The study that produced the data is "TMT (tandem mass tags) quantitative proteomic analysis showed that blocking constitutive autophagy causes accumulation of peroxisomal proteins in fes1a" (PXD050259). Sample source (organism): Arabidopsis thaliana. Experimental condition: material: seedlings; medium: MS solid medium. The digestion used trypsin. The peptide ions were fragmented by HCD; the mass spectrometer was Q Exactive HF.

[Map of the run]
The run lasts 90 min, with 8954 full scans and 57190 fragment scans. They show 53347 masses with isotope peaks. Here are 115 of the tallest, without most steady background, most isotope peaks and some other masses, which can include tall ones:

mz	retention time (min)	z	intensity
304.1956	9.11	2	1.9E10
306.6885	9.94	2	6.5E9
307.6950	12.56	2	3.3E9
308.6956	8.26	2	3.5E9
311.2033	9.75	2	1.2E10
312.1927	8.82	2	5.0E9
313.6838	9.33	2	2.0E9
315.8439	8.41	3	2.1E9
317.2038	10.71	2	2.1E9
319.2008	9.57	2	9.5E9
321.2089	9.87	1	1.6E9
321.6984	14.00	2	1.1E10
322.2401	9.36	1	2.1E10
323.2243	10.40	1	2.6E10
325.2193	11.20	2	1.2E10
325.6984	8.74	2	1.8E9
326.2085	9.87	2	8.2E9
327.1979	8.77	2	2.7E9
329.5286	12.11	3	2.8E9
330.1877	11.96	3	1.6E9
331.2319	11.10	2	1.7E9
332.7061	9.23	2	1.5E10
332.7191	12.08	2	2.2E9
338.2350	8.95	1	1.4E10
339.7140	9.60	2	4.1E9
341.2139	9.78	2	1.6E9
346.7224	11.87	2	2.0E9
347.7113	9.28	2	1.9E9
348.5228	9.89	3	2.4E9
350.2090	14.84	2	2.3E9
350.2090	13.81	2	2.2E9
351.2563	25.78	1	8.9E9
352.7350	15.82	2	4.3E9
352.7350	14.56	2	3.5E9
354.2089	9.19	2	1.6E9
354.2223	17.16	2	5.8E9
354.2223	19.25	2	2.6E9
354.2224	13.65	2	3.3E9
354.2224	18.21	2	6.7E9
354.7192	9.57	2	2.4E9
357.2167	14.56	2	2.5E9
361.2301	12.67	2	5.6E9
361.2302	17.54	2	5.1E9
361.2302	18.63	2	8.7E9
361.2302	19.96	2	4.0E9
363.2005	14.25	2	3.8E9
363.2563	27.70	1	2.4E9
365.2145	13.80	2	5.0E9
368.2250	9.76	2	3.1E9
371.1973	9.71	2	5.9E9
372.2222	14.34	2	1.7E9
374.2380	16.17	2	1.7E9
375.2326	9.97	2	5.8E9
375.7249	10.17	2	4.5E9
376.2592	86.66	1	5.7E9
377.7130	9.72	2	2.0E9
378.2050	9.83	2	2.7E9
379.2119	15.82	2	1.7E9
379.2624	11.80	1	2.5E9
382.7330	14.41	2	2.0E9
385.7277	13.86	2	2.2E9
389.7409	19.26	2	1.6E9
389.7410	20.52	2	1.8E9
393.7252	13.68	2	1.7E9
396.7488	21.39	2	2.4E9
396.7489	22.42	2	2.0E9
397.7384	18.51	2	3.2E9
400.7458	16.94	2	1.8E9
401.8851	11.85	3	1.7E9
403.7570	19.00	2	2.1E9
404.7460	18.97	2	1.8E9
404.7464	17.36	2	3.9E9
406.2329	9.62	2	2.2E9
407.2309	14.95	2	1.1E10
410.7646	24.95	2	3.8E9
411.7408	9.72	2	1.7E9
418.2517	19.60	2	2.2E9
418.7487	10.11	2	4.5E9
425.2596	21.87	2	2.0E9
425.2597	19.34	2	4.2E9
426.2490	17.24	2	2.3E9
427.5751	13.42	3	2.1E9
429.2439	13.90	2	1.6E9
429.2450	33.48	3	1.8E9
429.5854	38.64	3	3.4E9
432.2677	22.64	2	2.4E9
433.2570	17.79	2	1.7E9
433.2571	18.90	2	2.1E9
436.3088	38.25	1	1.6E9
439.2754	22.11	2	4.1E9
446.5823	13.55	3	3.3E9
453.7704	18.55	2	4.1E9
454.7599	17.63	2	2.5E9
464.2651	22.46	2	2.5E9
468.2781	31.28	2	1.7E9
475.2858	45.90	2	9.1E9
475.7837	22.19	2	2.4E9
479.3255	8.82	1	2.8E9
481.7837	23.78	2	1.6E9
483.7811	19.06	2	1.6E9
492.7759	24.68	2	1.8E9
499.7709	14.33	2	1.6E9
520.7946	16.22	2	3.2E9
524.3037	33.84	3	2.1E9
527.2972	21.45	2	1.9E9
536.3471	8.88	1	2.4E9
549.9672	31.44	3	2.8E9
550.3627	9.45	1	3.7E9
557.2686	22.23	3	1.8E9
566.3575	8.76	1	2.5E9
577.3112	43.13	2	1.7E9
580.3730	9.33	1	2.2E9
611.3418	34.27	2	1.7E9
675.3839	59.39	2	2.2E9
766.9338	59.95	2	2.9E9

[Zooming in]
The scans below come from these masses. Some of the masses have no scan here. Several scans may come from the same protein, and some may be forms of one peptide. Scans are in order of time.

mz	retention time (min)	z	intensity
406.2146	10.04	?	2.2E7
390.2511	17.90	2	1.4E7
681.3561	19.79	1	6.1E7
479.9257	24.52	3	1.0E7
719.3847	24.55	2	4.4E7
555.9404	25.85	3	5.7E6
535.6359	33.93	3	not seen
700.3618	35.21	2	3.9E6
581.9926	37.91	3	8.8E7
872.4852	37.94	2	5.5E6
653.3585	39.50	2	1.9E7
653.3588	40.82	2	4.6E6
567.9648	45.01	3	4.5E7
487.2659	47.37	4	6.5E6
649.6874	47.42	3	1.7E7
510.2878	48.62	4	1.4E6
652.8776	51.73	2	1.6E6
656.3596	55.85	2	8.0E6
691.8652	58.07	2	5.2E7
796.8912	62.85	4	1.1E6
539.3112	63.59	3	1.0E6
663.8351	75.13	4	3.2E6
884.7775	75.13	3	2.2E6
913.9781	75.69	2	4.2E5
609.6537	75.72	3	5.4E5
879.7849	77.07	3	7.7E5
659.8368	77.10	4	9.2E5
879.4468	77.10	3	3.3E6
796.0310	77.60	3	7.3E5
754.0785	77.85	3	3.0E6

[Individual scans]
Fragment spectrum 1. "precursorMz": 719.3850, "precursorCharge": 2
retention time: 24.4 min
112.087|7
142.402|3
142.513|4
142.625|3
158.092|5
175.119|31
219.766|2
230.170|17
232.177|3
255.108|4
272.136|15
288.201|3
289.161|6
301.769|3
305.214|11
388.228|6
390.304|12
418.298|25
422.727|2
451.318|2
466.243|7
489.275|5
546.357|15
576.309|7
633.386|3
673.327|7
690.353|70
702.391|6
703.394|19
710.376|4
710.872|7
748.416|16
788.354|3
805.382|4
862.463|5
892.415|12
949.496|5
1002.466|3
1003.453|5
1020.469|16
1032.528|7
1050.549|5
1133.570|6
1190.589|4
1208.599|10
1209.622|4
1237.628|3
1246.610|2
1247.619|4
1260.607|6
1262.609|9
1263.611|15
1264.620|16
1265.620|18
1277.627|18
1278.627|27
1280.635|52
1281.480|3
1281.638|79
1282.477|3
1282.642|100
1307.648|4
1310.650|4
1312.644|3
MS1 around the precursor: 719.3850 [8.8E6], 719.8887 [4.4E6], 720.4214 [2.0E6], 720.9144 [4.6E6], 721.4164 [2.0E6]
Assigned peaks: y1 at 175.119, y2 at 289.161, y3 at 388.228, y4 at 489.275, y5 at 576.309, y6 at 690.353, y7 at 805.382, y8 at 892.415, y9 at 1020.469, b1 at 418.298, b2 at 546.357, b3 at 633.386, b4 at 748.416, b5 at 862.463, b6 at 949.496, b7 at 1050.549, y1-NH3 at 158.092, y2-NH3 at 272.136, y6-NH3 at 673.327, y7-NH3 at 788.354, y9-H2O at 1002.466, y9-NH3 at 1003.453, b7-H2O at 1032.528, b9-NH3 at 1246.610, a1 at 390.304, p-H2O^2 at 710.376, p-NH3^2 at 710.872, immonium R-NH3 at 112.087, intact tag at 305.214
Match: [TMTpro]-LQSDNSTVNR (99%)
Source protein: Glutamine synthetase, chloroplastic/mitochondrial (GLN2, Q43127)

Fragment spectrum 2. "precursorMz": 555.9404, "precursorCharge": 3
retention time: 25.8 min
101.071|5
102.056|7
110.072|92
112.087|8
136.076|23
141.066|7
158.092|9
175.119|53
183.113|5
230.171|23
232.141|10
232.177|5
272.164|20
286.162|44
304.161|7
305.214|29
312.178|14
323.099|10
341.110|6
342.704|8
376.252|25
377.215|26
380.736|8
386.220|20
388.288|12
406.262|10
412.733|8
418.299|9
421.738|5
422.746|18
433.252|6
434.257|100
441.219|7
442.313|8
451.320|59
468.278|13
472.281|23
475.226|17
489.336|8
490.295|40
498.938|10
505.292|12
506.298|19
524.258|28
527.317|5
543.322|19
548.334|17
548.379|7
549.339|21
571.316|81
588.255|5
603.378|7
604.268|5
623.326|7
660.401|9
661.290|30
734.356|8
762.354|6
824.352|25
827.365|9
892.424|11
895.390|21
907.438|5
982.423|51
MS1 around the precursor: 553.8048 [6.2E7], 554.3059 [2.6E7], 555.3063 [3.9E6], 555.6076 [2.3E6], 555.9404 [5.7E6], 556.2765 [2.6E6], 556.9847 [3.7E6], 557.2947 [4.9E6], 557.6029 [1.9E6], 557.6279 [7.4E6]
Assigned peaks: y1 at 175.119, y2 at 304.161, y4 at 475.226, y5 at 604.268, y6 at 661.290, y7 at 824.352, y8 at 895.390, y9 at 982.423, b1 at 434.257, b2 at 571.316, b2^2 at 286.162, b3^2 at 342.704, b4^2 at 386.220, b5^2 at 421.738, y1-NH3 at 158.092, b4-H2O^2 at 377.215, b5-H2O^2 at 412.733, a1 at 406.262, a2 at 543.322, immonium E at 102.056, immonium H at 110.072, immonium R-NH3 at 112.087, immonium Y at 136.076, intact tag at 305.214
Match: [TMTpro]-EHISAYGEGNER (90%)
Source protein: Glutamine synthetase, chloroplastic/mitochondrial (GLN2, Q43127) (or a close relative)

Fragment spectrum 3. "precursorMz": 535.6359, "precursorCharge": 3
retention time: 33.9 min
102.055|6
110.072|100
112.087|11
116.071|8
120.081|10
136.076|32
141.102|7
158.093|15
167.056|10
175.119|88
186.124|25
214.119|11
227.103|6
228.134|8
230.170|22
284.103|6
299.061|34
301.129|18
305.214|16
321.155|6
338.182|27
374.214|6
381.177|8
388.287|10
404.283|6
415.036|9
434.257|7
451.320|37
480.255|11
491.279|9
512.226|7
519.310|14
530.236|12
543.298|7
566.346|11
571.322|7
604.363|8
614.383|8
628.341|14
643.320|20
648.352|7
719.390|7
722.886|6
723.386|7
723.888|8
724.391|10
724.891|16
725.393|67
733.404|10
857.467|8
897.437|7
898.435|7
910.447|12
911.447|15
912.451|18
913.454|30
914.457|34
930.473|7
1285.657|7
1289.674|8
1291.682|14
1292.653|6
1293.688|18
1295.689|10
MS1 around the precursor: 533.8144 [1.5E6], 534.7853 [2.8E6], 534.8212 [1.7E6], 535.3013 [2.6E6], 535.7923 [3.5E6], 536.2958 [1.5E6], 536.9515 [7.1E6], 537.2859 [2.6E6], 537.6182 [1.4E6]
Assigned peaks: y1 at 175.119, y6^2 at 543.298, b1 at 404.283, b2 at 519.310, b3 at 648.352, b4 at 719.390, y1-NH3 at 158.093, y4-H2O^2 at 434.257, immonium E at 102.055, immonium R-NH3 at 112.087, immonium Y at 136.076, intact tag at 305.214
Match: [TMTpro]-VDEAYK[TMTpro]DR at M+1 (98%)
Source protein: Alpha-glucan phosphorylase 2, cytosolic (PHS2, Q9SD76)

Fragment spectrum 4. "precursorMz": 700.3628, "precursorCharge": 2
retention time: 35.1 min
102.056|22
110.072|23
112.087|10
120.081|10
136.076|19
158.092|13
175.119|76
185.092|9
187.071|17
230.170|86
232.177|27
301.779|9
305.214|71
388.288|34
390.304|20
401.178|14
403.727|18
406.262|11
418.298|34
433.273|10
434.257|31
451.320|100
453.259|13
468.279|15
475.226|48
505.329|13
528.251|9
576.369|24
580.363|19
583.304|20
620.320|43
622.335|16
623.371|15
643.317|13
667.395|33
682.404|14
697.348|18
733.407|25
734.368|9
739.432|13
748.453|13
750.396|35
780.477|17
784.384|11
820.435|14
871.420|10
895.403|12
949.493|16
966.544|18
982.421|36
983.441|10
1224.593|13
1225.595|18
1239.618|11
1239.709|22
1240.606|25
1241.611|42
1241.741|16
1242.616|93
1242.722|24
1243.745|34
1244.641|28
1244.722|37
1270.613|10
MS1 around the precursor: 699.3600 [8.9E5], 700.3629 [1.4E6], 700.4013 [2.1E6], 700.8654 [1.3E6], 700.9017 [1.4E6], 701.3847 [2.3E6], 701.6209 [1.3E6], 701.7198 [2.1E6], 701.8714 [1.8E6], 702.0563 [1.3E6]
Against scan 2, this peptide measures about 266.09 Da lighter. Recurring here: scan 2's y1, y4 and y9.
Assigned peaks: y1 at 175.119, y4 at 475.226, y9 at 982.421, b1 at 418.298, b2 at 505.329, b3 at 576.369, b4 at 739.432, b9 at 1225.595, y1-NH3 at 158.092, y3-NH3 at 401.178, a1 at 390.304, immonium E at 102.056, immonium R-NH3 at 112.087, immonium Y at 136.076, intact tag at 305.214
Match: [TMTpro]-ISAYGEGNER (99%)
Source protein: Glutamine synthetase, chloroplastic/mitochondrial (GLN2, Q43127) (or a close relative)

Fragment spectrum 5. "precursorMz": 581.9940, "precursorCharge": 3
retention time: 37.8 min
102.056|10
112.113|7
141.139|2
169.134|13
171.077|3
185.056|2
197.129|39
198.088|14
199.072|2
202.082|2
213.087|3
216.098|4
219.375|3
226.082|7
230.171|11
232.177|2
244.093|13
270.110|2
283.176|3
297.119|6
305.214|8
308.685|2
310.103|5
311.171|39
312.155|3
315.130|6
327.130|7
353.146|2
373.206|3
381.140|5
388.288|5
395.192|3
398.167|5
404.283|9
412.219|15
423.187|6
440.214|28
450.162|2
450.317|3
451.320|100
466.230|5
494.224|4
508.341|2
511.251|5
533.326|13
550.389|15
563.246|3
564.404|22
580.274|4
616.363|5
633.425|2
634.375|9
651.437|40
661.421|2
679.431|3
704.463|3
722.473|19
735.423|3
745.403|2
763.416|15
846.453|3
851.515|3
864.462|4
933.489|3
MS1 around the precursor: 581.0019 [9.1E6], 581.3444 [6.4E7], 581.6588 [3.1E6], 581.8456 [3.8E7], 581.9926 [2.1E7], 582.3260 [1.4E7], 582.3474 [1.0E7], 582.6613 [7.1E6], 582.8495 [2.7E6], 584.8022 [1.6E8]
Assigned peaks: y1 at 451.320, y2 at 550.389, y3 at 679.431, b1 at 404.283, b2 at 533.326, b3 at 634.375, b4 at 763.416, b5 at 864.462, y3-H2O at 661.421, b3-H2O at 616.363, b4-H2O at 745.403, b5-H2O at 846.453, b6-H2O at 933.489, a4 at 735.423, immonium E at 102.056, intact tag at 305.214
Match: [TMTpro]-VETETSNEVK[TMTpro] (99%)
Source protein: peptidylprolyl isomerase (AN1_LOCUS9475, A0A654EXL8)

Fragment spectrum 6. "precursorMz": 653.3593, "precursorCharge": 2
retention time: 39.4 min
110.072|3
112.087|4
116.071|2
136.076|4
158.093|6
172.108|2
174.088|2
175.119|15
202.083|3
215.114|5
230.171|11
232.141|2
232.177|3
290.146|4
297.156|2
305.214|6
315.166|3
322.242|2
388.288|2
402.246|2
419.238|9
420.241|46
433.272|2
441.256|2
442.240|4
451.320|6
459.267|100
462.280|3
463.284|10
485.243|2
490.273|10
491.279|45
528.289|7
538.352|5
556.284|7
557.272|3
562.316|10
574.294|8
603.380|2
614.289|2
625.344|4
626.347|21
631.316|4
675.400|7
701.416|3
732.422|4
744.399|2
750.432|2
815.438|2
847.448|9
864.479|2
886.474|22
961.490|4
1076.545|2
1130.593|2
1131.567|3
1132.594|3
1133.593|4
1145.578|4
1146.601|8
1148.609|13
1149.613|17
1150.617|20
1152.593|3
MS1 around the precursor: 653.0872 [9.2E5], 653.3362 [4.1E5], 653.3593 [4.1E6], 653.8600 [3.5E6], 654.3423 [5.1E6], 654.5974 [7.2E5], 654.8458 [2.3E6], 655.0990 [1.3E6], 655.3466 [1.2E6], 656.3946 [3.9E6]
Assigned peaks: y1 at 175.119, y2 at 232.141, y4 at 402.246, y5 at 459.267, y6 at 574.294, y7 at 631.316, y8 at 744.399, y9 at 815.438, y10 at 886.474, b1 at 420.241, b2 at 491.279, b3 at 562.316, b4 at 675.400, b5 at 732.422, b6 at 847.448, b8 at 961.490, y1-NH3 at 158.093, y2-NH3 at 215.114, y5-NH3 at 442.240, y6-NH3 at 557.272, y7-NH3 at 614.289, a2 at 463.284, immonium R-NH3 at 112.087, intact tag at 305.214
Match: [TMTpro]-DAALGN[Deamidated]GGLGR (99%)
Source protein: Alpha-glucan phosphorylase 2, cytosolic (PHS2, Q9SD76)

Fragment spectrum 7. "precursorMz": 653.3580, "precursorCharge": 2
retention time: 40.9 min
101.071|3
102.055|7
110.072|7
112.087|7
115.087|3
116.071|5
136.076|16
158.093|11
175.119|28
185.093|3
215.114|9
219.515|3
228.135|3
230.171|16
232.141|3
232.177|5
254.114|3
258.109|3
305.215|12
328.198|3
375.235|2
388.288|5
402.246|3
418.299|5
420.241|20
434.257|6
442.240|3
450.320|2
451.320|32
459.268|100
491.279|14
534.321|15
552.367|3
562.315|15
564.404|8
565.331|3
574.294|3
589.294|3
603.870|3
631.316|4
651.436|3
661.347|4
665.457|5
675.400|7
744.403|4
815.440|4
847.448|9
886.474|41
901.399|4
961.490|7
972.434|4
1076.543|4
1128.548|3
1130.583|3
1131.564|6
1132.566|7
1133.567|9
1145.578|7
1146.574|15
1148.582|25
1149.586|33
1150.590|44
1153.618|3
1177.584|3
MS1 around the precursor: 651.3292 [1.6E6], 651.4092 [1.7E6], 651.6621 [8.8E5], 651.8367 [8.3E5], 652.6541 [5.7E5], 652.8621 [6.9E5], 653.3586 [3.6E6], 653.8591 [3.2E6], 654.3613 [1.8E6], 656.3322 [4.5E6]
The same precursor as scan 6. The peaks in common include scan 6's y2, y4, y5, y6, y7, y8, y9 and y10.
Assigned peaks: y1 at 175.119, y2 at 232.141, y4 at 402.246, y5 at 459.268, y6 at 574.294, y7 at 631.316, y8 at 744.403, y9 at 815.440, y10 at 886.474, b1 at 420.241, b2 at 491.279, b3 at 562.315, b4 at 675.400, b6 at 847.448, b8 at 961.490, y1-NH3 at 158.093, y2-NH3 at 215.114, y3-NH3 at 328.198, y5-NH3 at 442.240, a3 at 534.321, int(GGL) at 228.135, immonium R-NH3 at 112.087, intact tag at 305.215
Match: [TMTpro]-DAALGN[Deamidated]GGLGR (99%)
Source protein: Alpha-glucan phosphorylase 2, cytosolic (PHS2, Q9SD76)

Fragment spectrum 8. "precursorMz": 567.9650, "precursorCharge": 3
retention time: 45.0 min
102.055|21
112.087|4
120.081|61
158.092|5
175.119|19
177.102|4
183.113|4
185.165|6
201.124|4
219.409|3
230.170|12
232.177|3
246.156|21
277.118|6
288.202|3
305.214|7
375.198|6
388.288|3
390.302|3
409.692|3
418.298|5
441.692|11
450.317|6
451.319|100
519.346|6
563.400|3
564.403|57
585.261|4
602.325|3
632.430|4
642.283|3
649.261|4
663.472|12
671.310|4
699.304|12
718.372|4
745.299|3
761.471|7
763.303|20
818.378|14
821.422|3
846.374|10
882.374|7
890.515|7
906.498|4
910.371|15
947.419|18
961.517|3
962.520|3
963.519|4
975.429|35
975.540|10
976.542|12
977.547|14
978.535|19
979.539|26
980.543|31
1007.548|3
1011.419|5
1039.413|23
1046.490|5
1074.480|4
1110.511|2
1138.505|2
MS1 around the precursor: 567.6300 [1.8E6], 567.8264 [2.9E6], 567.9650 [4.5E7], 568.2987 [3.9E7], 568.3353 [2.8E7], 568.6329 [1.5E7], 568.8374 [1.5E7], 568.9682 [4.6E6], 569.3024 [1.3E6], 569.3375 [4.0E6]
Assigned peaks: y1 at 451.319, y2 at 564.403, y3 at 663.472, b5 at 649.261, b7 at 763.303, b8 at 910.371, b9 at 1039.413, b5-CH4SO at 585.261, b6-CH4SO at 642.283, b7-CH4SO at 699.304, b7-H2O at 745.299, b8-CH4SO at 846.374, b10-CH4SO at 1074.480, a8 at 882.374, a9 at 1011.419, immonium E at 102.055, immonium R-NH3 at 112.087, immonium F at 120.081, intact tag at 305.214
Match: SM[Oxidation]REEGGFEVIK[TMTpro] (99%)
Source protein: Glutamine synthetase, chloroplastic/mitochondrial (GLN2, Q43127)

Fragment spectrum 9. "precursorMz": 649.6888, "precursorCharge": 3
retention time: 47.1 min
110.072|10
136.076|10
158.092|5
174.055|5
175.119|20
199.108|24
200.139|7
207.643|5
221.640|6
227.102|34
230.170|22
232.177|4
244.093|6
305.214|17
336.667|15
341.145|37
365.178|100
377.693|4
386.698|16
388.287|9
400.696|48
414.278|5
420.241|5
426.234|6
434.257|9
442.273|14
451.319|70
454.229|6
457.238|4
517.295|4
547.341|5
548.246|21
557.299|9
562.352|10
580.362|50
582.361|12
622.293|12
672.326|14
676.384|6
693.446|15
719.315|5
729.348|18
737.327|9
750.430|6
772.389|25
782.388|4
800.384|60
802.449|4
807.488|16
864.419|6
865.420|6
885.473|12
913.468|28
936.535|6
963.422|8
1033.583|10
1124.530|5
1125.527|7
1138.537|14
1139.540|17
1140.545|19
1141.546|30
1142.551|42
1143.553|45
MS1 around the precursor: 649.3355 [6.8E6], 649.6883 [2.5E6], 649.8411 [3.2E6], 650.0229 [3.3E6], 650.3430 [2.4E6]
Assigned peaks: y1 at 451.319, y2 at 580.362, y3 at 693.446, y4 at 807.488, y5 at 936.535, y6 at 1033.583, y6^2 at 517.295, b1 at 442.273, b1^2 at 221.640, b2 at 557.299, b3 at 672.326, b3^2 at 336.667, b4 at 729.348, b4^2 at 365.178, b5 at 800.384, b5^2 at 400.696, b6 at 913.468, b6^2 at 457.238, y2-H2O at 562.352, a1 at 414.278, a5 at 772.389, a6 at 885.473, int(PE-CO) at 199.108, int(PE) at 227.102, int(EN) at 244.093, int(PEN) at 341.145, int(LPEN) at 454.229, immonium H at 110.072, intact tag at 305.214
Match: [TMTpro]-HDDGALPENLEK[TMTpro] at M+1 (99%)
Source protein: Pyruvate, phosphate dikinase regulatory protein 1, chloroplastic (RP1, O49562)

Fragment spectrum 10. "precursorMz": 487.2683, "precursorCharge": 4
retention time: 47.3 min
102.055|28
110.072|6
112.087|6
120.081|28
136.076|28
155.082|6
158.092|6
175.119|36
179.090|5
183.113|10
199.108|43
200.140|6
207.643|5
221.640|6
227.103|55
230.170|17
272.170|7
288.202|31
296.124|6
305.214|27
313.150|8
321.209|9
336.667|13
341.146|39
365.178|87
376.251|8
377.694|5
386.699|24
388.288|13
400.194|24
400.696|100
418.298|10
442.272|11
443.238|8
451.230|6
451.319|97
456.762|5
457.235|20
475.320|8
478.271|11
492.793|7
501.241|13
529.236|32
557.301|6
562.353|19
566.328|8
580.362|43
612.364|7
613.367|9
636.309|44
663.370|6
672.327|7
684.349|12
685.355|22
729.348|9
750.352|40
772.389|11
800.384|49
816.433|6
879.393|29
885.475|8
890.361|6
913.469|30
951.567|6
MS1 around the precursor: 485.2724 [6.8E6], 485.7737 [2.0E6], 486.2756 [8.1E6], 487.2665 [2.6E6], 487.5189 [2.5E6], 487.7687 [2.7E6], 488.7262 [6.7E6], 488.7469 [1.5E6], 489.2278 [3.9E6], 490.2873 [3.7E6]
Assigned peaks: y1 at 451.319, y2 at 580.362, b1 at 442.272, b1^2 at 221.640, b2 at 557.301, b3 at 672.327, b3^2 at 336.667, b4 at 729.348, b4^2 at 365.178, b5 at 800.384, b5^2 at 400.696, b6 at 913.469, b6^2 at 457.235, y2-H2O at 562.353, a5 at 772.389, a6 at 885.475, int(PEN) at 341.146, immonium E at 102.055, immonium H at 110.072, intact tag at 305.214
Match: [TMTpro]-HDDGALPENLEK[TMTpro] (99%)
Source protein: Pyruvate, phosphate dikinase regulatory protein 1, chloroplastic (RP1, O49562)

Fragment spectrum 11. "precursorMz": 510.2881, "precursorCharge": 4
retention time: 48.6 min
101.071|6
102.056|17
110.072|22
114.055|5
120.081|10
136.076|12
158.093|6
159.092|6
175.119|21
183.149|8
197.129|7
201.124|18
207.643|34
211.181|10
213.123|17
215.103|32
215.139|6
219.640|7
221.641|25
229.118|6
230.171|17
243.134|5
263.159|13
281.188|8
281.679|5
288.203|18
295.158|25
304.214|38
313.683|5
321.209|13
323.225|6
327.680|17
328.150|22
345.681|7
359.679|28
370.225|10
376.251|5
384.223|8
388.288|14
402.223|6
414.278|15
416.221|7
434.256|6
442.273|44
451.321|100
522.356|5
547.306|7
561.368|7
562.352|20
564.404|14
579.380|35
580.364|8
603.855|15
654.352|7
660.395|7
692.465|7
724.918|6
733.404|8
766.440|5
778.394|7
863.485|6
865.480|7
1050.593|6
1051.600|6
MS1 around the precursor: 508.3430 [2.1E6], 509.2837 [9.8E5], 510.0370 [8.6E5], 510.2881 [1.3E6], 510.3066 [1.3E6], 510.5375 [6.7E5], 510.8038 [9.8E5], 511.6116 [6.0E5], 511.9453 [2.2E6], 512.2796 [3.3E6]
Assigned peaks: y1 at 175.119, y2^2 at 304.214, y6^2 at 547.306, y7^2 at 603.855, y8^2 at 660.395, y9^2 at 724.918, b1 at 442.273, b1^2 at 221.641, b2^2 at 295.158, b3^2 at 359.679, b4^2 at 416.221, y1-NH3 at 158.093, b3-CH4SO at 654.352, a1 at 414.278, immonium E at 102.056, immonium H at 110.072
Match: [TMTpro]-HM[Oxidation]EIIEEIDK[TMTpro]R at M+1 (99%)
Source protein: Alpha-glucan phosphorylase 2, cytosolic (PHS2, Q9SD76)

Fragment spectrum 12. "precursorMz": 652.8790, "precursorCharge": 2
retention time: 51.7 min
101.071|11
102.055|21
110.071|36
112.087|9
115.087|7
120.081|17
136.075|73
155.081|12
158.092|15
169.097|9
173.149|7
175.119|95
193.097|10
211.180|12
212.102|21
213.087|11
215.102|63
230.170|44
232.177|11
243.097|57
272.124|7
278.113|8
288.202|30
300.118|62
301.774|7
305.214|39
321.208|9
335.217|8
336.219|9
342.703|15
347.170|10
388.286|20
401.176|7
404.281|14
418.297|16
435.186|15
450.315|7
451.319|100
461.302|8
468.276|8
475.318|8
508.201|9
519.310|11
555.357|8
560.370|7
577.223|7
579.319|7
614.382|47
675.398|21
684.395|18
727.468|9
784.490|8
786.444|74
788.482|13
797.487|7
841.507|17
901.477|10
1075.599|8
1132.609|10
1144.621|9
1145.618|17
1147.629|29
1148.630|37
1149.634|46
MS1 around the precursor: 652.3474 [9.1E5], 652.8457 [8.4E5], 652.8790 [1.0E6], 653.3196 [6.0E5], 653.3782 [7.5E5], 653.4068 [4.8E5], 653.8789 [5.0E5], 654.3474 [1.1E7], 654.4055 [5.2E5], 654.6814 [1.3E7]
Assigned peaks: y1 at 175.119, y8 at 786.444, y9 at 901.477, b1 at 404.281, b2 at 519.310, b4 at 675.398, b5 at 788.482, y1-NH3 at 158.092, y4-NH3 at 401.176, immonium R-NH3 at 112.087, intact tag at 305.214
Match: [TMTpro]-VDGVIVGADR (99%)
Source protein: Methylthioribose-1-phosphate isomerase (At2g05830, Q9ZUG4)

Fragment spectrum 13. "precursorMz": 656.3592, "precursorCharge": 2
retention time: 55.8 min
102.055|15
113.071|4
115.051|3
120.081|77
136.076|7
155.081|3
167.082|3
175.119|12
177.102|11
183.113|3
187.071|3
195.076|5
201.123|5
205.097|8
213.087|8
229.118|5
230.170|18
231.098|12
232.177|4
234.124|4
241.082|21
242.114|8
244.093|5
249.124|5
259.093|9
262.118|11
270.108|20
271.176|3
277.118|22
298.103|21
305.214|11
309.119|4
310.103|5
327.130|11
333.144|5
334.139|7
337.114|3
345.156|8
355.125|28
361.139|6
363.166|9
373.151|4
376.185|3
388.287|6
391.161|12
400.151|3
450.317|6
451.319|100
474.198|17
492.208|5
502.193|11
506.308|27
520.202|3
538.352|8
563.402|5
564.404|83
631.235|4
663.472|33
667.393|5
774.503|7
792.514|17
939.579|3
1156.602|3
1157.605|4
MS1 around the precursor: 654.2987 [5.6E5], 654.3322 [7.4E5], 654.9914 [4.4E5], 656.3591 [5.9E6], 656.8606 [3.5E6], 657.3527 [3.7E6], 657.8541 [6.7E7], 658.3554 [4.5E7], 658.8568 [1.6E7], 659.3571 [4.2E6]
Relative to scan 8, the neutral mass is about 390.17 Da lighter. Recurring here: that scan's y1, y2 and y3. Moved by the same mass: that scan's b5 to 259.093 (b2 here), b8 to 520.202 (b5 here).
Assigned peaks: y1 at 451.319, y2 at 564.404, y3 at 663.472, y4 at 792.514, y5 at 939.579, b2 at 259.093, b5 at 520.202, y4-H2O at 774.503, b2-H2O at 241.082, b3-H2O at 298.103, b4-H2O at 355.125, b5-H2O at 502.193, b6-H2O at 631.235, a1 at 102.055, a2 at 231.098, a5 at 492.208, int(GG) at 115.051, int(GF-CO) at 177.102, int(EG) at 187.071, int(EV-CO) at 201.123, int(GF) at 205.097, int(EV) at 229.118, int(EGG) at 244.093, int(FE-CO) at 249.124, int(GGF) at 262.118, int(FE) at 277.118, int(GFE) at 334.139, int(FEV) at 376.185, int(EGGF) at 391.161, immonium F at 120.081, intact tag at 305.214
Match: EEGGFEVIK[TMTpro] (99%)
Source protein: Glutamine synthetase, chloroplastic/mitochondrial (GLN2, Q43127)

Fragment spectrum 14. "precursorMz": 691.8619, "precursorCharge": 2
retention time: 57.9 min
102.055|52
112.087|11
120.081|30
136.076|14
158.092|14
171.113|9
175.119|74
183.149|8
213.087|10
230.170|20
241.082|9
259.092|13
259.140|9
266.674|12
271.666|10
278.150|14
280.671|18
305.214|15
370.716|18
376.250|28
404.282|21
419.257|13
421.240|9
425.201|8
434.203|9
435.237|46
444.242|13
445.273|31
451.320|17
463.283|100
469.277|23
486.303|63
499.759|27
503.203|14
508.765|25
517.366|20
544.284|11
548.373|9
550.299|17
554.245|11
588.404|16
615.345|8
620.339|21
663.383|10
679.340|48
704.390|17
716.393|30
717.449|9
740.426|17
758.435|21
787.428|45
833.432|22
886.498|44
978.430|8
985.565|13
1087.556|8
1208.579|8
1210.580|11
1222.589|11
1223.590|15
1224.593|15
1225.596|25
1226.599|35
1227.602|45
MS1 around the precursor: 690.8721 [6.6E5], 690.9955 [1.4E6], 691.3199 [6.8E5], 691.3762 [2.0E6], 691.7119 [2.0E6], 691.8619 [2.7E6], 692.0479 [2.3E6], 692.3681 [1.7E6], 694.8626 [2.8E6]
Assigned peaks: y1 at 175.119, y4 at 550.299, y5 at 679.340, b1 at 419.257, b4 at 704.390, b5 at 833.432, y1-NH3 at 158.092, y3-NH3 at 434.203, immonium E at 102.055, immonium R-NH3 at 112.087, immonium F at 120.081, intact tag at 305.214
Match: [TMTpro]-NLGDEVFER (90%)
Source protein: Protoporphyrinogen oxidase 1, chloroplastic (PPOX1, P55826)

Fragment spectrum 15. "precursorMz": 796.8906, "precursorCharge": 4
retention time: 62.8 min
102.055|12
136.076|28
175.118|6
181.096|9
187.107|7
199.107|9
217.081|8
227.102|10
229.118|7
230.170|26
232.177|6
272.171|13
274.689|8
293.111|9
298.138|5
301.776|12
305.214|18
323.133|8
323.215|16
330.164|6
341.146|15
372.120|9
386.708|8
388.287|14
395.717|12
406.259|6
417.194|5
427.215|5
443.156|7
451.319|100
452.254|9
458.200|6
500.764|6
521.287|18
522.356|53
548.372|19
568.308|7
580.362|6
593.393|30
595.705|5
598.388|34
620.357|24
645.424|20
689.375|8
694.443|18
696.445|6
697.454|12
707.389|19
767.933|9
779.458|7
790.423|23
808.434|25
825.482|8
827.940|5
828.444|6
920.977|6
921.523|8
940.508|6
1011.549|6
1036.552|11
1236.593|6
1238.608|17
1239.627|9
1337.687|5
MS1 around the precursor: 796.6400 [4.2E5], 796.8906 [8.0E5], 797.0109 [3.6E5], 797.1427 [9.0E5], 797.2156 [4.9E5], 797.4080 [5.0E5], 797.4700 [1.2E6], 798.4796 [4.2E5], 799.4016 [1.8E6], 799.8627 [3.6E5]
Assigned peaks: y1 at 451.319, y2 at 522.356, y3 at 593.393, y4 at 694.443, y5 at 825.482, y6 at 940.508, y7 at 1011.549, b1 at 406.259, b2 at 521.287, b3 at 620.357, b4 at 707.389, b5 at 808.434, b6 at 921.523, b7 at 1036.552, b9 at 1238.608, b10 at 1337.687, b4-H2O at 689.375, b5-H2O at 790.423, int(VS) at 187.107, int(SE) at 217.081, int(LD) at 229.118, int(TLD) at 330.164, immonium E at 102.055, intact tag at 305.214
Match: [TMTpro]-TDVSTLDSDVSSSSN[Deamidated]GVSEADMTAAK[TMTpro] at M+1 (85%)
Source protein: Pyruvate, phosphate dikinase regulatory protein 1, chloroplastic (RP1, O49562)

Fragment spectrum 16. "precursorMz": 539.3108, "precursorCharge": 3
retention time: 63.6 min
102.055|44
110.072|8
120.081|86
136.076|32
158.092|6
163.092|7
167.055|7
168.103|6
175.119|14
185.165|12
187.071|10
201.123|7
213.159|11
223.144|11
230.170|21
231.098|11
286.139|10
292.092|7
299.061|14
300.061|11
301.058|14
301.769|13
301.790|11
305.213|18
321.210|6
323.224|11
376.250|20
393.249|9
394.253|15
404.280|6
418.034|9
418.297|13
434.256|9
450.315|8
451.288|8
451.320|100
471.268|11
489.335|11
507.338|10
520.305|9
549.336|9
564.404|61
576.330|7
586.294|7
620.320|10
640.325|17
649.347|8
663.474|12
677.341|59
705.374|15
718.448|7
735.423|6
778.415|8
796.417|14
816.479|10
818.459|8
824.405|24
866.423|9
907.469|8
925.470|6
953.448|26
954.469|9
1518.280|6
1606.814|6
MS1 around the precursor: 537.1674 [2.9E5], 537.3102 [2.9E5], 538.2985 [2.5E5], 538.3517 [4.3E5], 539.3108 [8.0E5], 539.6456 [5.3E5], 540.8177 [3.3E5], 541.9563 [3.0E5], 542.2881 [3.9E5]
Relative to scan 13, this peptide measures about 304.21 Da heavier. Shared peaks include that scan's y1, y2 and y3. Moved by the same mass: that scan's b5 to 824.405.
Assigned peaks: y1 at 451.320, y2 at 564.404, y3 at 663.474, b1 at 434.256, b3 at 620.320, b4 at 677.341, b5 at 824.405, b6 at 953.448, a4 at 649.347, a5 at 796.417, immonium E at 102.055, immonium F at 120.081, intact tag at 305.213
Match: [TMTpro]-EEGGFEVIK[TMTpro] (99%)
Source protein: Glutamine synthetase, chloroplastic/mitochondrial (GLN2, Q43127)

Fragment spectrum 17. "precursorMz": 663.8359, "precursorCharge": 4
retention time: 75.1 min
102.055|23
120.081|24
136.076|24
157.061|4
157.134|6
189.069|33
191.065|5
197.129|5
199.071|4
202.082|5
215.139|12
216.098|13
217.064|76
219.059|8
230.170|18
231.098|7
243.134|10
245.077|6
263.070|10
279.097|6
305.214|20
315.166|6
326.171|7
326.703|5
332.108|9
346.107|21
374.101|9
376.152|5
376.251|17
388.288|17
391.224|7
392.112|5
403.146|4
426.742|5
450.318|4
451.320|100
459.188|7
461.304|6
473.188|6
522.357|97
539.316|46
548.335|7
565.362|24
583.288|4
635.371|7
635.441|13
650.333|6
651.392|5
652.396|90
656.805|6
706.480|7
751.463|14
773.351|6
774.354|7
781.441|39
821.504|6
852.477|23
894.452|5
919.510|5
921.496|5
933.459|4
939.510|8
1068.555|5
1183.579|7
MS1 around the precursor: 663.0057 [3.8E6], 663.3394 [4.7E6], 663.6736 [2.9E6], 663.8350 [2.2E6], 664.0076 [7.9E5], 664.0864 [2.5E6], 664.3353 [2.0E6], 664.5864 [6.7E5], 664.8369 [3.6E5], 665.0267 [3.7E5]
Assigned peaks: y1 at 451.320, y2 at 565.362, y3^2 at 326.703, y4 at 751.463, b1 at 376.251, b2 at 539.316, b3 at 652.396, b4 at 781.441, b5 at 852.477, b6 at 939.510, b7 at 1068.555, b8 at 1183.579, y2-NH3 at 548.335, y3-NH3 at 635.371, b6-H2O at 921.496, int(SN) at 202.082, int(IE-CO) at 215.139, int(IE) at 243.134, int(ED) at 245.077, int(DM[Oxidation]) at 263.070, int(SED) at 332.108, int(EDM[Oxidation]-H2O) at 374.101, int(DM[Oxidation]L) at 376.152, int(EDM[Oxidation]) at 392.112, int(ASED) at 403.146, int(LEDD) at 473.188, immonium E at 102.055, immonium Y at 136.076, intact tag at 305.214
Match: [TMTpro]-AYIEASEDM[Oxidation]LEDDVVSNK[TMTpro] (99%)
Source protein: Methylthioribose-1-phosphate isomerase (At2g05830, Q9ZUG4)

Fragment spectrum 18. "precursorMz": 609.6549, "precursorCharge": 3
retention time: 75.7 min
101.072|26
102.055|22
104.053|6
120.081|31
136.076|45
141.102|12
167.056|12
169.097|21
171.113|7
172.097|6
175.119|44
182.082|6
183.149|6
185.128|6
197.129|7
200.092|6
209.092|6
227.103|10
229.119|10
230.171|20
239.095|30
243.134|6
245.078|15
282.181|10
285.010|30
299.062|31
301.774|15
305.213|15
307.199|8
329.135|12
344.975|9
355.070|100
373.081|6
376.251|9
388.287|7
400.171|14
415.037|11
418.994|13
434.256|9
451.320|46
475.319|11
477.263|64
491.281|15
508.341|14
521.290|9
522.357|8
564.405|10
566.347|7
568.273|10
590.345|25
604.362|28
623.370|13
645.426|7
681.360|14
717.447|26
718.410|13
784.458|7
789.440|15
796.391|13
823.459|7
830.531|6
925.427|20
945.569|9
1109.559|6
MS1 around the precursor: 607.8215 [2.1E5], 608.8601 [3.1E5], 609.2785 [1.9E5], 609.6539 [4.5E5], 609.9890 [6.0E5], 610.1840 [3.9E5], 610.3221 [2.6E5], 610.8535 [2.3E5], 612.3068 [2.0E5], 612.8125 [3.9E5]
Assigned peaks: y1 at 175.119, y4 at 568.273, y5 at 681.360, y6 at 796.391, y7 at 925.427, y9 at 1109.559, b2 at 477.263, b3 at 590.345, b4 at 718.410, b5 at 789.440, immonium Q at 101.072, immonium E at 102.055, immonium Y at 136.076, intact tag at 305.213
Match: [TMTpro]-GDIQALEDLTYER (99%)
Source protein: RING-type E3 ubiquitin transferase (AT9943_LOCUS9476, A0A7G2EGB7)

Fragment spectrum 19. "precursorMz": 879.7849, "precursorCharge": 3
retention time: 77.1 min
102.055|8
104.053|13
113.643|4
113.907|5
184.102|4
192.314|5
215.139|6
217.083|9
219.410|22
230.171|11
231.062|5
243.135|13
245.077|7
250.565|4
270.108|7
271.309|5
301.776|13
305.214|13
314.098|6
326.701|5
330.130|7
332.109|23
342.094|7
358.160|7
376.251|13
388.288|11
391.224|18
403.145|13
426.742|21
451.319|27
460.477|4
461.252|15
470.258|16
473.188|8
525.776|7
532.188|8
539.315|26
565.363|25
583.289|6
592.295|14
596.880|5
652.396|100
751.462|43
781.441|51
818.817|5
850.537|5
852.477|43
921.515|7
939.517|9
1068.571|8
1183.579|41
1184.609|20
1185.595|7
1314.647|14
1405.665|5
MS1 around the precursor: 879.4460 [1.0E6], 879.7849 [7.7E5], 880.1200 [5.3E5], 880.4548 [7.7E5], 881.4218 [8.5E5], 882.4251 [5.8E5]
Assigned peaks: y1 at 451.319, y2 at 565.363, y3^2 at 326.701, y4 at 751.462, y5 at 850.537, b1 at 376.251, b2 at 539.315, b3 at 652.396, b4 at 781.441, b5 at 852.477, b6 at 939.517, b8 at 1183.579, int(IE-CO) at 215.139, int(SE) at 217.083, int(DD) at 231.062, int(IE) at 243.135, int(ED) at 245.077, int(SED-H2O) at 314.098, int(DDV) at 330.130, int(SED) at 332.109, int(LED) at 358.160, int(ASED) at 403.145, int(LEDD) at 473.188, immonium E at 102.055, immonium M at 104.053, intact tag at 305.214
Match: [TMTpro]-AYIEASEDMLEDDVVSNK[TMTpro] at M+1 (99%)
Source protein: Methylthioribose-1-phosphate isomerase (At2g05830, Q9ZUG4)

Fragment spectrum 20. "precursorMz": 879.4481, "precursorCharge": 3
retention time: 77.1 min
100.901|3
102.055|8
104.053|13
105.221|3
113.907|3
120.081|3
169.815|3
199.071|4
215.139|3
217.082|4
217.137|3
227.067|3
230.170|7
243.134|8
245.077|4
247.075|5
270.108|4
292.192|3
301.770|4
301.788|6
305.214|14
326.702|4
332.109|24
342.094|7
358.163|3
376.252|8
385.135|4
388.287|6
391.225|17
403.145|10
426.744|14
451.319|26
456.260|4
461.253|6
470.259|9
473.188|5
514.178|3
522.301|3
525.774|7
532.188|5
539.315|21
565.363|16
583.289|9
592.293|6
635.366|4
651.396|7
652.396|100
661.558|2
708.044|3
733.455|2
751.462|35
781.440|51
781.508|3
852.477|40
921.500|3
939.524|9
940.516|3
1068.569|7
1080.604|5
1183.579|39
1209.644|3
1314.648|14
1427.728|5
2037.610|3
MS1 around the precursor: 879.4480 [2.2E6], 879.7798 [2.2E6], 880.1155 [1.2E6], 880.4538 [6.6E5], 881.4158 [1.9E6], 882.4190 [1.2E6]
Relative to scan 17, the neutral mass is about 15.99 Da lighter. Shared peaks include that scan's b5, b6, b7, b8, y1, y2, y3^2 and y4.
Assigned peaks: y1 at 451.319, y2 at 565.363, y3^2 at 326.702, y4 at 751.462, y8 at 1209.644, b1 at 376.252, b2 at 539.315, b3 at 652.396, b4 at 781.440, b5 at 852.477, b6 at 939.524, b7 at 1068.569, b8 at 1183.579, y3-NH3 at 635.366, y4-H2O at 733.455, b6-H2O at 921.500, int(SE-H2O) at 199.071, int(IE-CO) at 215.139, int(SE) at 217.082, int(ED-H2O) at 227.067, int(IE) at 243.134, int(ED) at 245.077, int(DM) at 247.075, int(SED) at 332.109, int(LED) at 358.163, int(ASED) at 403.145, int(LEDD) at 473.188, immonium E at 102.055, immonium M at 104.053, intact tag at 305.214
Match: [TMTpro]-AYIEASEDMLEDDVVSNK[TMTpro] (99%)
Source protein: Methylthioribose-1-phosphate isomerase (At2g05830, Q9ZUG4)

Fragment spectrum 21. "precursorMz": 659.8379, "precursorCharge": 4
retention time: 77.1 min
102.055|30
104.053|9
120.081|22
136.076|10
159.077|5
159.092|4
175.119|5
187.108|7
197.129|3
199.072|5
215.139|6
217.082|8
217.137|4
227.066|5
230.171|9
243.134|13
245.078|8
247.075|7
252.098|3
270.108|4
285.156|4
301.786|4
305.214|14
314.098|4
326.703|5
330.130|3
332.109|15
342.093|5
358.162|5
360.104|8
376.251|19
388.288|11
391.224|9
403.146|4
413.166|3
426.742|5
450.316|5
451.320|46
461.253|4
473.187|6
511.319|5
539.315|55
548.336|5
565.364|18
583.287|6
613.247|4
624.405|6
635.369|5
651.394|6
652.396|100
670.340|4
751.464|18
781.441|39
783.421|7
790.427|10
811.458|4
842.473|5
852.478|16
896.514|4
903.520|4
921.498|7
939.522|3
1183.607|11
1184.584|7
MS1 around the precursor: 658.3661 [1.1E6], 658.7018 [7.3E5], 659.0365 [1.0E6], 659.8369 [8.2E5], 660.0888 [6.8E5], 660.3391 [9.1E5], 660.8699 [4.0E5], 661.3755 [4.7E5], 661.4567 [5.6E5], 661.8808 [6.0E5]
The same neutral mass as scan 20, in a different charge state and at about the same time. Shared peaks include scan 20's b2, b3, b4, b5, y1, y2, y3^2 and y4.
Assigned peaks: y1 at 451.320, y2 at 565.364, y3^2 at 326.703, y4 at 751.464, b1 at 376.251, b2 at 539.315, b3 at 652.396, b4 at 781.441, b5 at 852.478, y2-NH3 at 548.336, y3-NH3 at 635.369, b6-H2O at 921.498, a2 at 511.319, a3 at 624.405, int(AS) at 159.077, int(VS) at 187.108, int(SE-H2O) at 199.072, int(IE-CO) at 215.139, int(SE) at 217.082, int(ED-H2O) at 227.066, int(IE) at 243.134, int(ED) at 245.078, int(DM) at 247.075, int(SED-H2O) at 314.098, int(DDV) at 330.130, int(SED) at 332.109, int(EDD-H2O) at 342.093, int(LED) at 358.162, int(EDD) at 360.104, int(ASED) at 403.146, int(LEDD) at 473.187, immonium E at 102.055, immonium M at 104.053, immonium Y at 136.076, intact tag at 305.214
Match: [TMTpro]-AYIEASEDMLEDDVVSNK[TMTpro] (98%)
Source protein: Methylthioribose-1-phosphate isomerase (At2g05830, Q9ZUG4)

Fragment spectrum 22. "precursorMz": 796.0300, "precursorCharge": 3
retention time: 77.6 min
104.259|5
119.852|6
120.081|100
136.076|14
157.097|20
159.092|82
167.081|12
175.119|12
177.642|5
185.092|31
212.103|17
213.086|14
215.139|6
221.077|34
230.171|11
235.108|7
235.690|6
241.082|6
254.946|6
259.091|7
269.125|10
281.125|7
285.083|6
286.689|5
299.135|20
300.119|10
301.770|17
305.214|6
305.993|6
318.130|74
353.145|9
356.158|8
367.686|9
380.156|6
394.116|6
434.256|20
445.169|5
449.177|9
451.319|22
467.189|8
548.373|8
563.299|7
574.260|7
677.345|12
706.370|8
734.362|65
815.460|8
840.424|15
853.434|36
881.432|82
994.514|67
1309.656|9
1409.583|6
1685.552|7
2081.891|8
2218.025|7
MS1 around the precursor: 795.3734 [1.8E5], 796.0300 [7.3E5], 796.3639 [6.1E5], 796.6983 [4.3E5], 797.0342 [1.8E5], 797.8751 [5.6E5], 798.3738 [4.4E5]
Assigned peaks: y2 at 221.077, y3 at 318.130, b1 at 434.256, b2 at 563.299, b3 at 677.345, b4 at 734.362, b5 at 881.432, b6 at 994.514, b8 at 1309.656, y3-H2O at 300.119, a4 at 706.370, a5 at 853.434, int(PS-CO) at 157.097, int(PS-H2O) at 167.081, int(PS) at 185.092, int(PN) at 212.103, int(SF) at 235.108, int(EE-H2O) at 241.082, int(EE) at 259.091, int(GPN) at 269.125, int(PNS-H2O) at 281.125, int(PNS) at 299.135, int(GPNS) at 356.158, int(WEE) at 445.169, int(PNSFQ) at 574.260, immonium F at 120.081, immonium W at 159.092, intact tag at 305.214
Match: [TMTpro]-EENGFLWEEGPNSFQPSD (99%)
Source protein: Protoporphyrinogen oxidase 1, chloroplastic (PPOX1, P55826)

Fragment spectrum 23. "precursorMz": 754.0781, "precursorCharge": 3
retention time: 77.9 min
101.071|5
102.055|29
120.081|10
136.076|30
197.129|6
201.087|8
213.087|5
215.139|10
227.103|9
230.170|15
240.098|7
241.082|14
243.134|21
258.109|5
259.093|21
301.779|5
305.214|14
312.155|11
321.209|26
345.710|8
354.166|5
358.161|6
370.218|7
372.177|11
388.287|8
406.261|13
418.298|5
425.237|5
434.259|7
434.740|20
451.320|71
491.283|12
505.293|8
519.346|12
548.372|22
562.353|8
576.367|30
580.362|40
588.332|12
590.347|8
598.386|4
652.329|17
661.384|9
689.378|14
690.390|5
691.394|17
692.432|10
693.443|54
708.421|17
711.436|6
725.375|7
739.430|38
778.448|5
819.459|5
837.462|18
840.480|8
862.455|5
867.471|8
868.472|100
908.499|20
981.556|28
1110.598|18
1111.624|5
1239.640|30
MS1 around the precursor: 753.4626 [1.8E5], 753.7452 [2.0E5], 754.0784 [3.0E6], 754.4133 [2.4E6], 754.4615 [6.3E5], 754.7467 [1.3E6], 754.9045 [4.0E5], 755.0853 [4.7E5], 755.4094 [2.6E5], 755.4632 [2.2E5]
Assigned peaks: y1 at 451.320, y2 at 580.362, y3 at 708.421, y4 at 837.462, y5 at 908.499, b1 at 406.261, b2 at 519.346, b3 at 576.367, b4 at 739.430, b5 at 868.472, b6 at 981.556, b7 at 1110.598, b8 at 1239.640, y2-H2O at 562.353, y3-NH3 at 691.394, y3-H2O^2 at 345.710, y4-H2O at 819.459, a3 at 548.372, a4 at 711.436, a5 at 840.480, int(AE) at 201.087, int(EL-CO) at 215.139, int(EQ-H2O) at 240.098, int(EE-H2O) at 241.082, int(EL) at 243.134, int(EQ) at 258.109, int(EE) at 259.093, int(ELE-H2O) at 354.166, int(ELE) at 372.177, immonium Q at 101.071, immonium E at 102.055, immonium Y at 136.076, intact tag at 305.214
Match: [TMTpro]-TLGYELEEIAEQEK[TMTpro] (99%)
Source protein: Alpha-glucan phosphorylase 2, cytosolic (PHS2, Q9SD76)

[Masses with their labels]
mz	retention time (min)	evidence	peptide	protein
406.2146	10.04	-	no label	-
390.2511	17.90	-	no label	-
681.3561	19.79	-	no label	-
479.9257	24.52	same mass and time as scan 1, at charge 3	[TMTpro]-LQSDNSTVNR	GLN2
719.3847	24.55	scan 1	[TMTpro]-LQSDNSTVNR	GLN2
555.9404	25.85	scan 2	[TMTpro]-EHISAYGEGNER	GLN2 (or a close relative)
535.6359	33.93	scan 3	[TMTpro]-VDEAYK[TMTpro]DR at M+1	PHS2
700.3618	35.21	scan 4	[TMTpro]-ISAYGEGNER	GLN2 (or a close relative)
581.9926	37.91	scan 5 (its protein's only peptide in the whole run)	[TMTpro]-VETETSNEVK[TMTpro]	peptidylprolyl isomerase (A0A654EXL8) (rests on one peptide)
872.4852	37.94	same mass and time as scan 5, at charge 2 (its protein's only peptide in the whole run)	[TMTpro]-VETETSNEVK[TMTpro]	peptidylprolyl isomerase (A0A654EXL8) (rests on one peptide)
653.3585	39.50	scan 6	[TMTpro]-DAALGN[Deamidated]GGLGR	PHS2
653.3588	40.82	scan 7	[TMTpro]-DAALGN[Deamidated]GGLGR	PHS2
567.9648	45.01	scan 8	SM[Oxidation]REEGGFEVIK[TMTpro]	GLN2
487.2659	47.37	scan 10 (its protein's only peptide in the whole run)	[TMTpro]-HDDGALPENLEK[TMTpro]	RP1 (rests on one peptide)
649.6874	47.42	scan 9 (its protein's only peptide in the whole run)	[TMTpro]-HDDGALPENLEK[TMTpro] at M+1	RP1 (rests on one peptide)
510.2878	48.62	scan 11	[TMTpro]-HM[Oxidation]EIIEEIDK[TMTpro]R at M+1	PHS2
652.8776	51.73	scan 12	[TMTpro]-VDGVIVGADR	At2g05830
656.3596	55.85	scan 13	EEGGFEVIK[TMTpro]	GLN2
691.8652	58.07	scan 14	[TMTpro]-NLGDEVFER	PPOX1
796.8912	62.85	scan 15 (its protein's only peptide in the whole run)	[TMTpro]-TDVSTLDSDVSSSSN[Deamidated]GVSEADMTAAK[TMTpro] at M+1	RP1 (rests on one peptide)
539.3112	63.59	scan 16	[TMTpro]-EEGGFEVIK[TMTpro]	GLN2
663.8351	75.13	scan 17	[TMTpro]-AYIEASEDM[Oxidation]LEDDVVSNK[TMTpro]	At2g05830
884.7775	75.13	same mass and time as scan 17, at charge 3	[TMTpro]-AYIEASEDM[Oxidation]LEDDVVSNK[TMTpro]	At2g05830
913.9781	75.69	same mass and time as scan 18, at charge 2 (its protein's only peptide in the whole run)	[TMTpro]-GDIQALEDLTYER	RING-type E3 ubiquitin transferase (A0A7G2EGB7) (rests on one peptide)
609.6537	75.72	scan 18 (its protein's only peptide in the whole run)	[TMTpro]-GDIQALEDLTYER	RING-type E3 ubiquitin transferase (A0A7G2EGB7) (rests on one peptide)
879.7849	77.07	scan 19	[TMTpro]-AYIEASEDMLEDDVVSNK[TMTpro] at M+1	At2g05830
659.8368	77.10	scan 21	[TMTpro]-AYIEASEDMLEDDVVSNK[TMTpro]	At2g05830
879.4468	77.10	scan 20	[TMTpro]-AYIEASEDMLEDDVVSNK[TMTpro]	At2g05830
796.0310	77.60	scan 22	[TMTpro]-EENGFLWEEGPNSFQPSD	PPOX1
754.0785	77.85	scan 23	[TMTpro]-TLGYELEEIAEQEK[TMTpro]	PHS2

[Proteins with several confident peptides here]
- Scans 1, 2, 4, 8, 13 and 16: 5 peptides of Glutamine synthetase, chloroplastic/mitochondrial (GLN2, Q43127). These scans cover residues 52-61, 314-325 and 337-348 of its 430 residues. 2 of the peptides could also come from a close relative.
- Scans 3, 6, 7, 11 and 23: 4 peptides of Alpha-glucan phosphorylase 2, cytosolic (PHS2, Q9SD76). These scans cover residues 117-141, 401-411 and 795-802 of its 841 residues.
- Scans 9, 10 and 15: 2 peptides of Pyruvate, phosphate dikinase regulatory protein 1, chloroplastic (RP1, O49562). These scans cover residues 91-116 and 251-262 of its 403 residues.
- Scans 12, 17, 19, 20 and 21: 2 peptides of Methylthioribose-1-phosphate isomerase (At2g05830, Q9ZUG4). These scans cover residues 130-147 and 245-254 of its 374 residues.
- Scans 14 and 22: 2 peptides of Protoporphyrinogen oxidase 1, chloroplastic (PPOX1, P55826). These scans cover residues 103-120 and 201-209 of its 537 residues.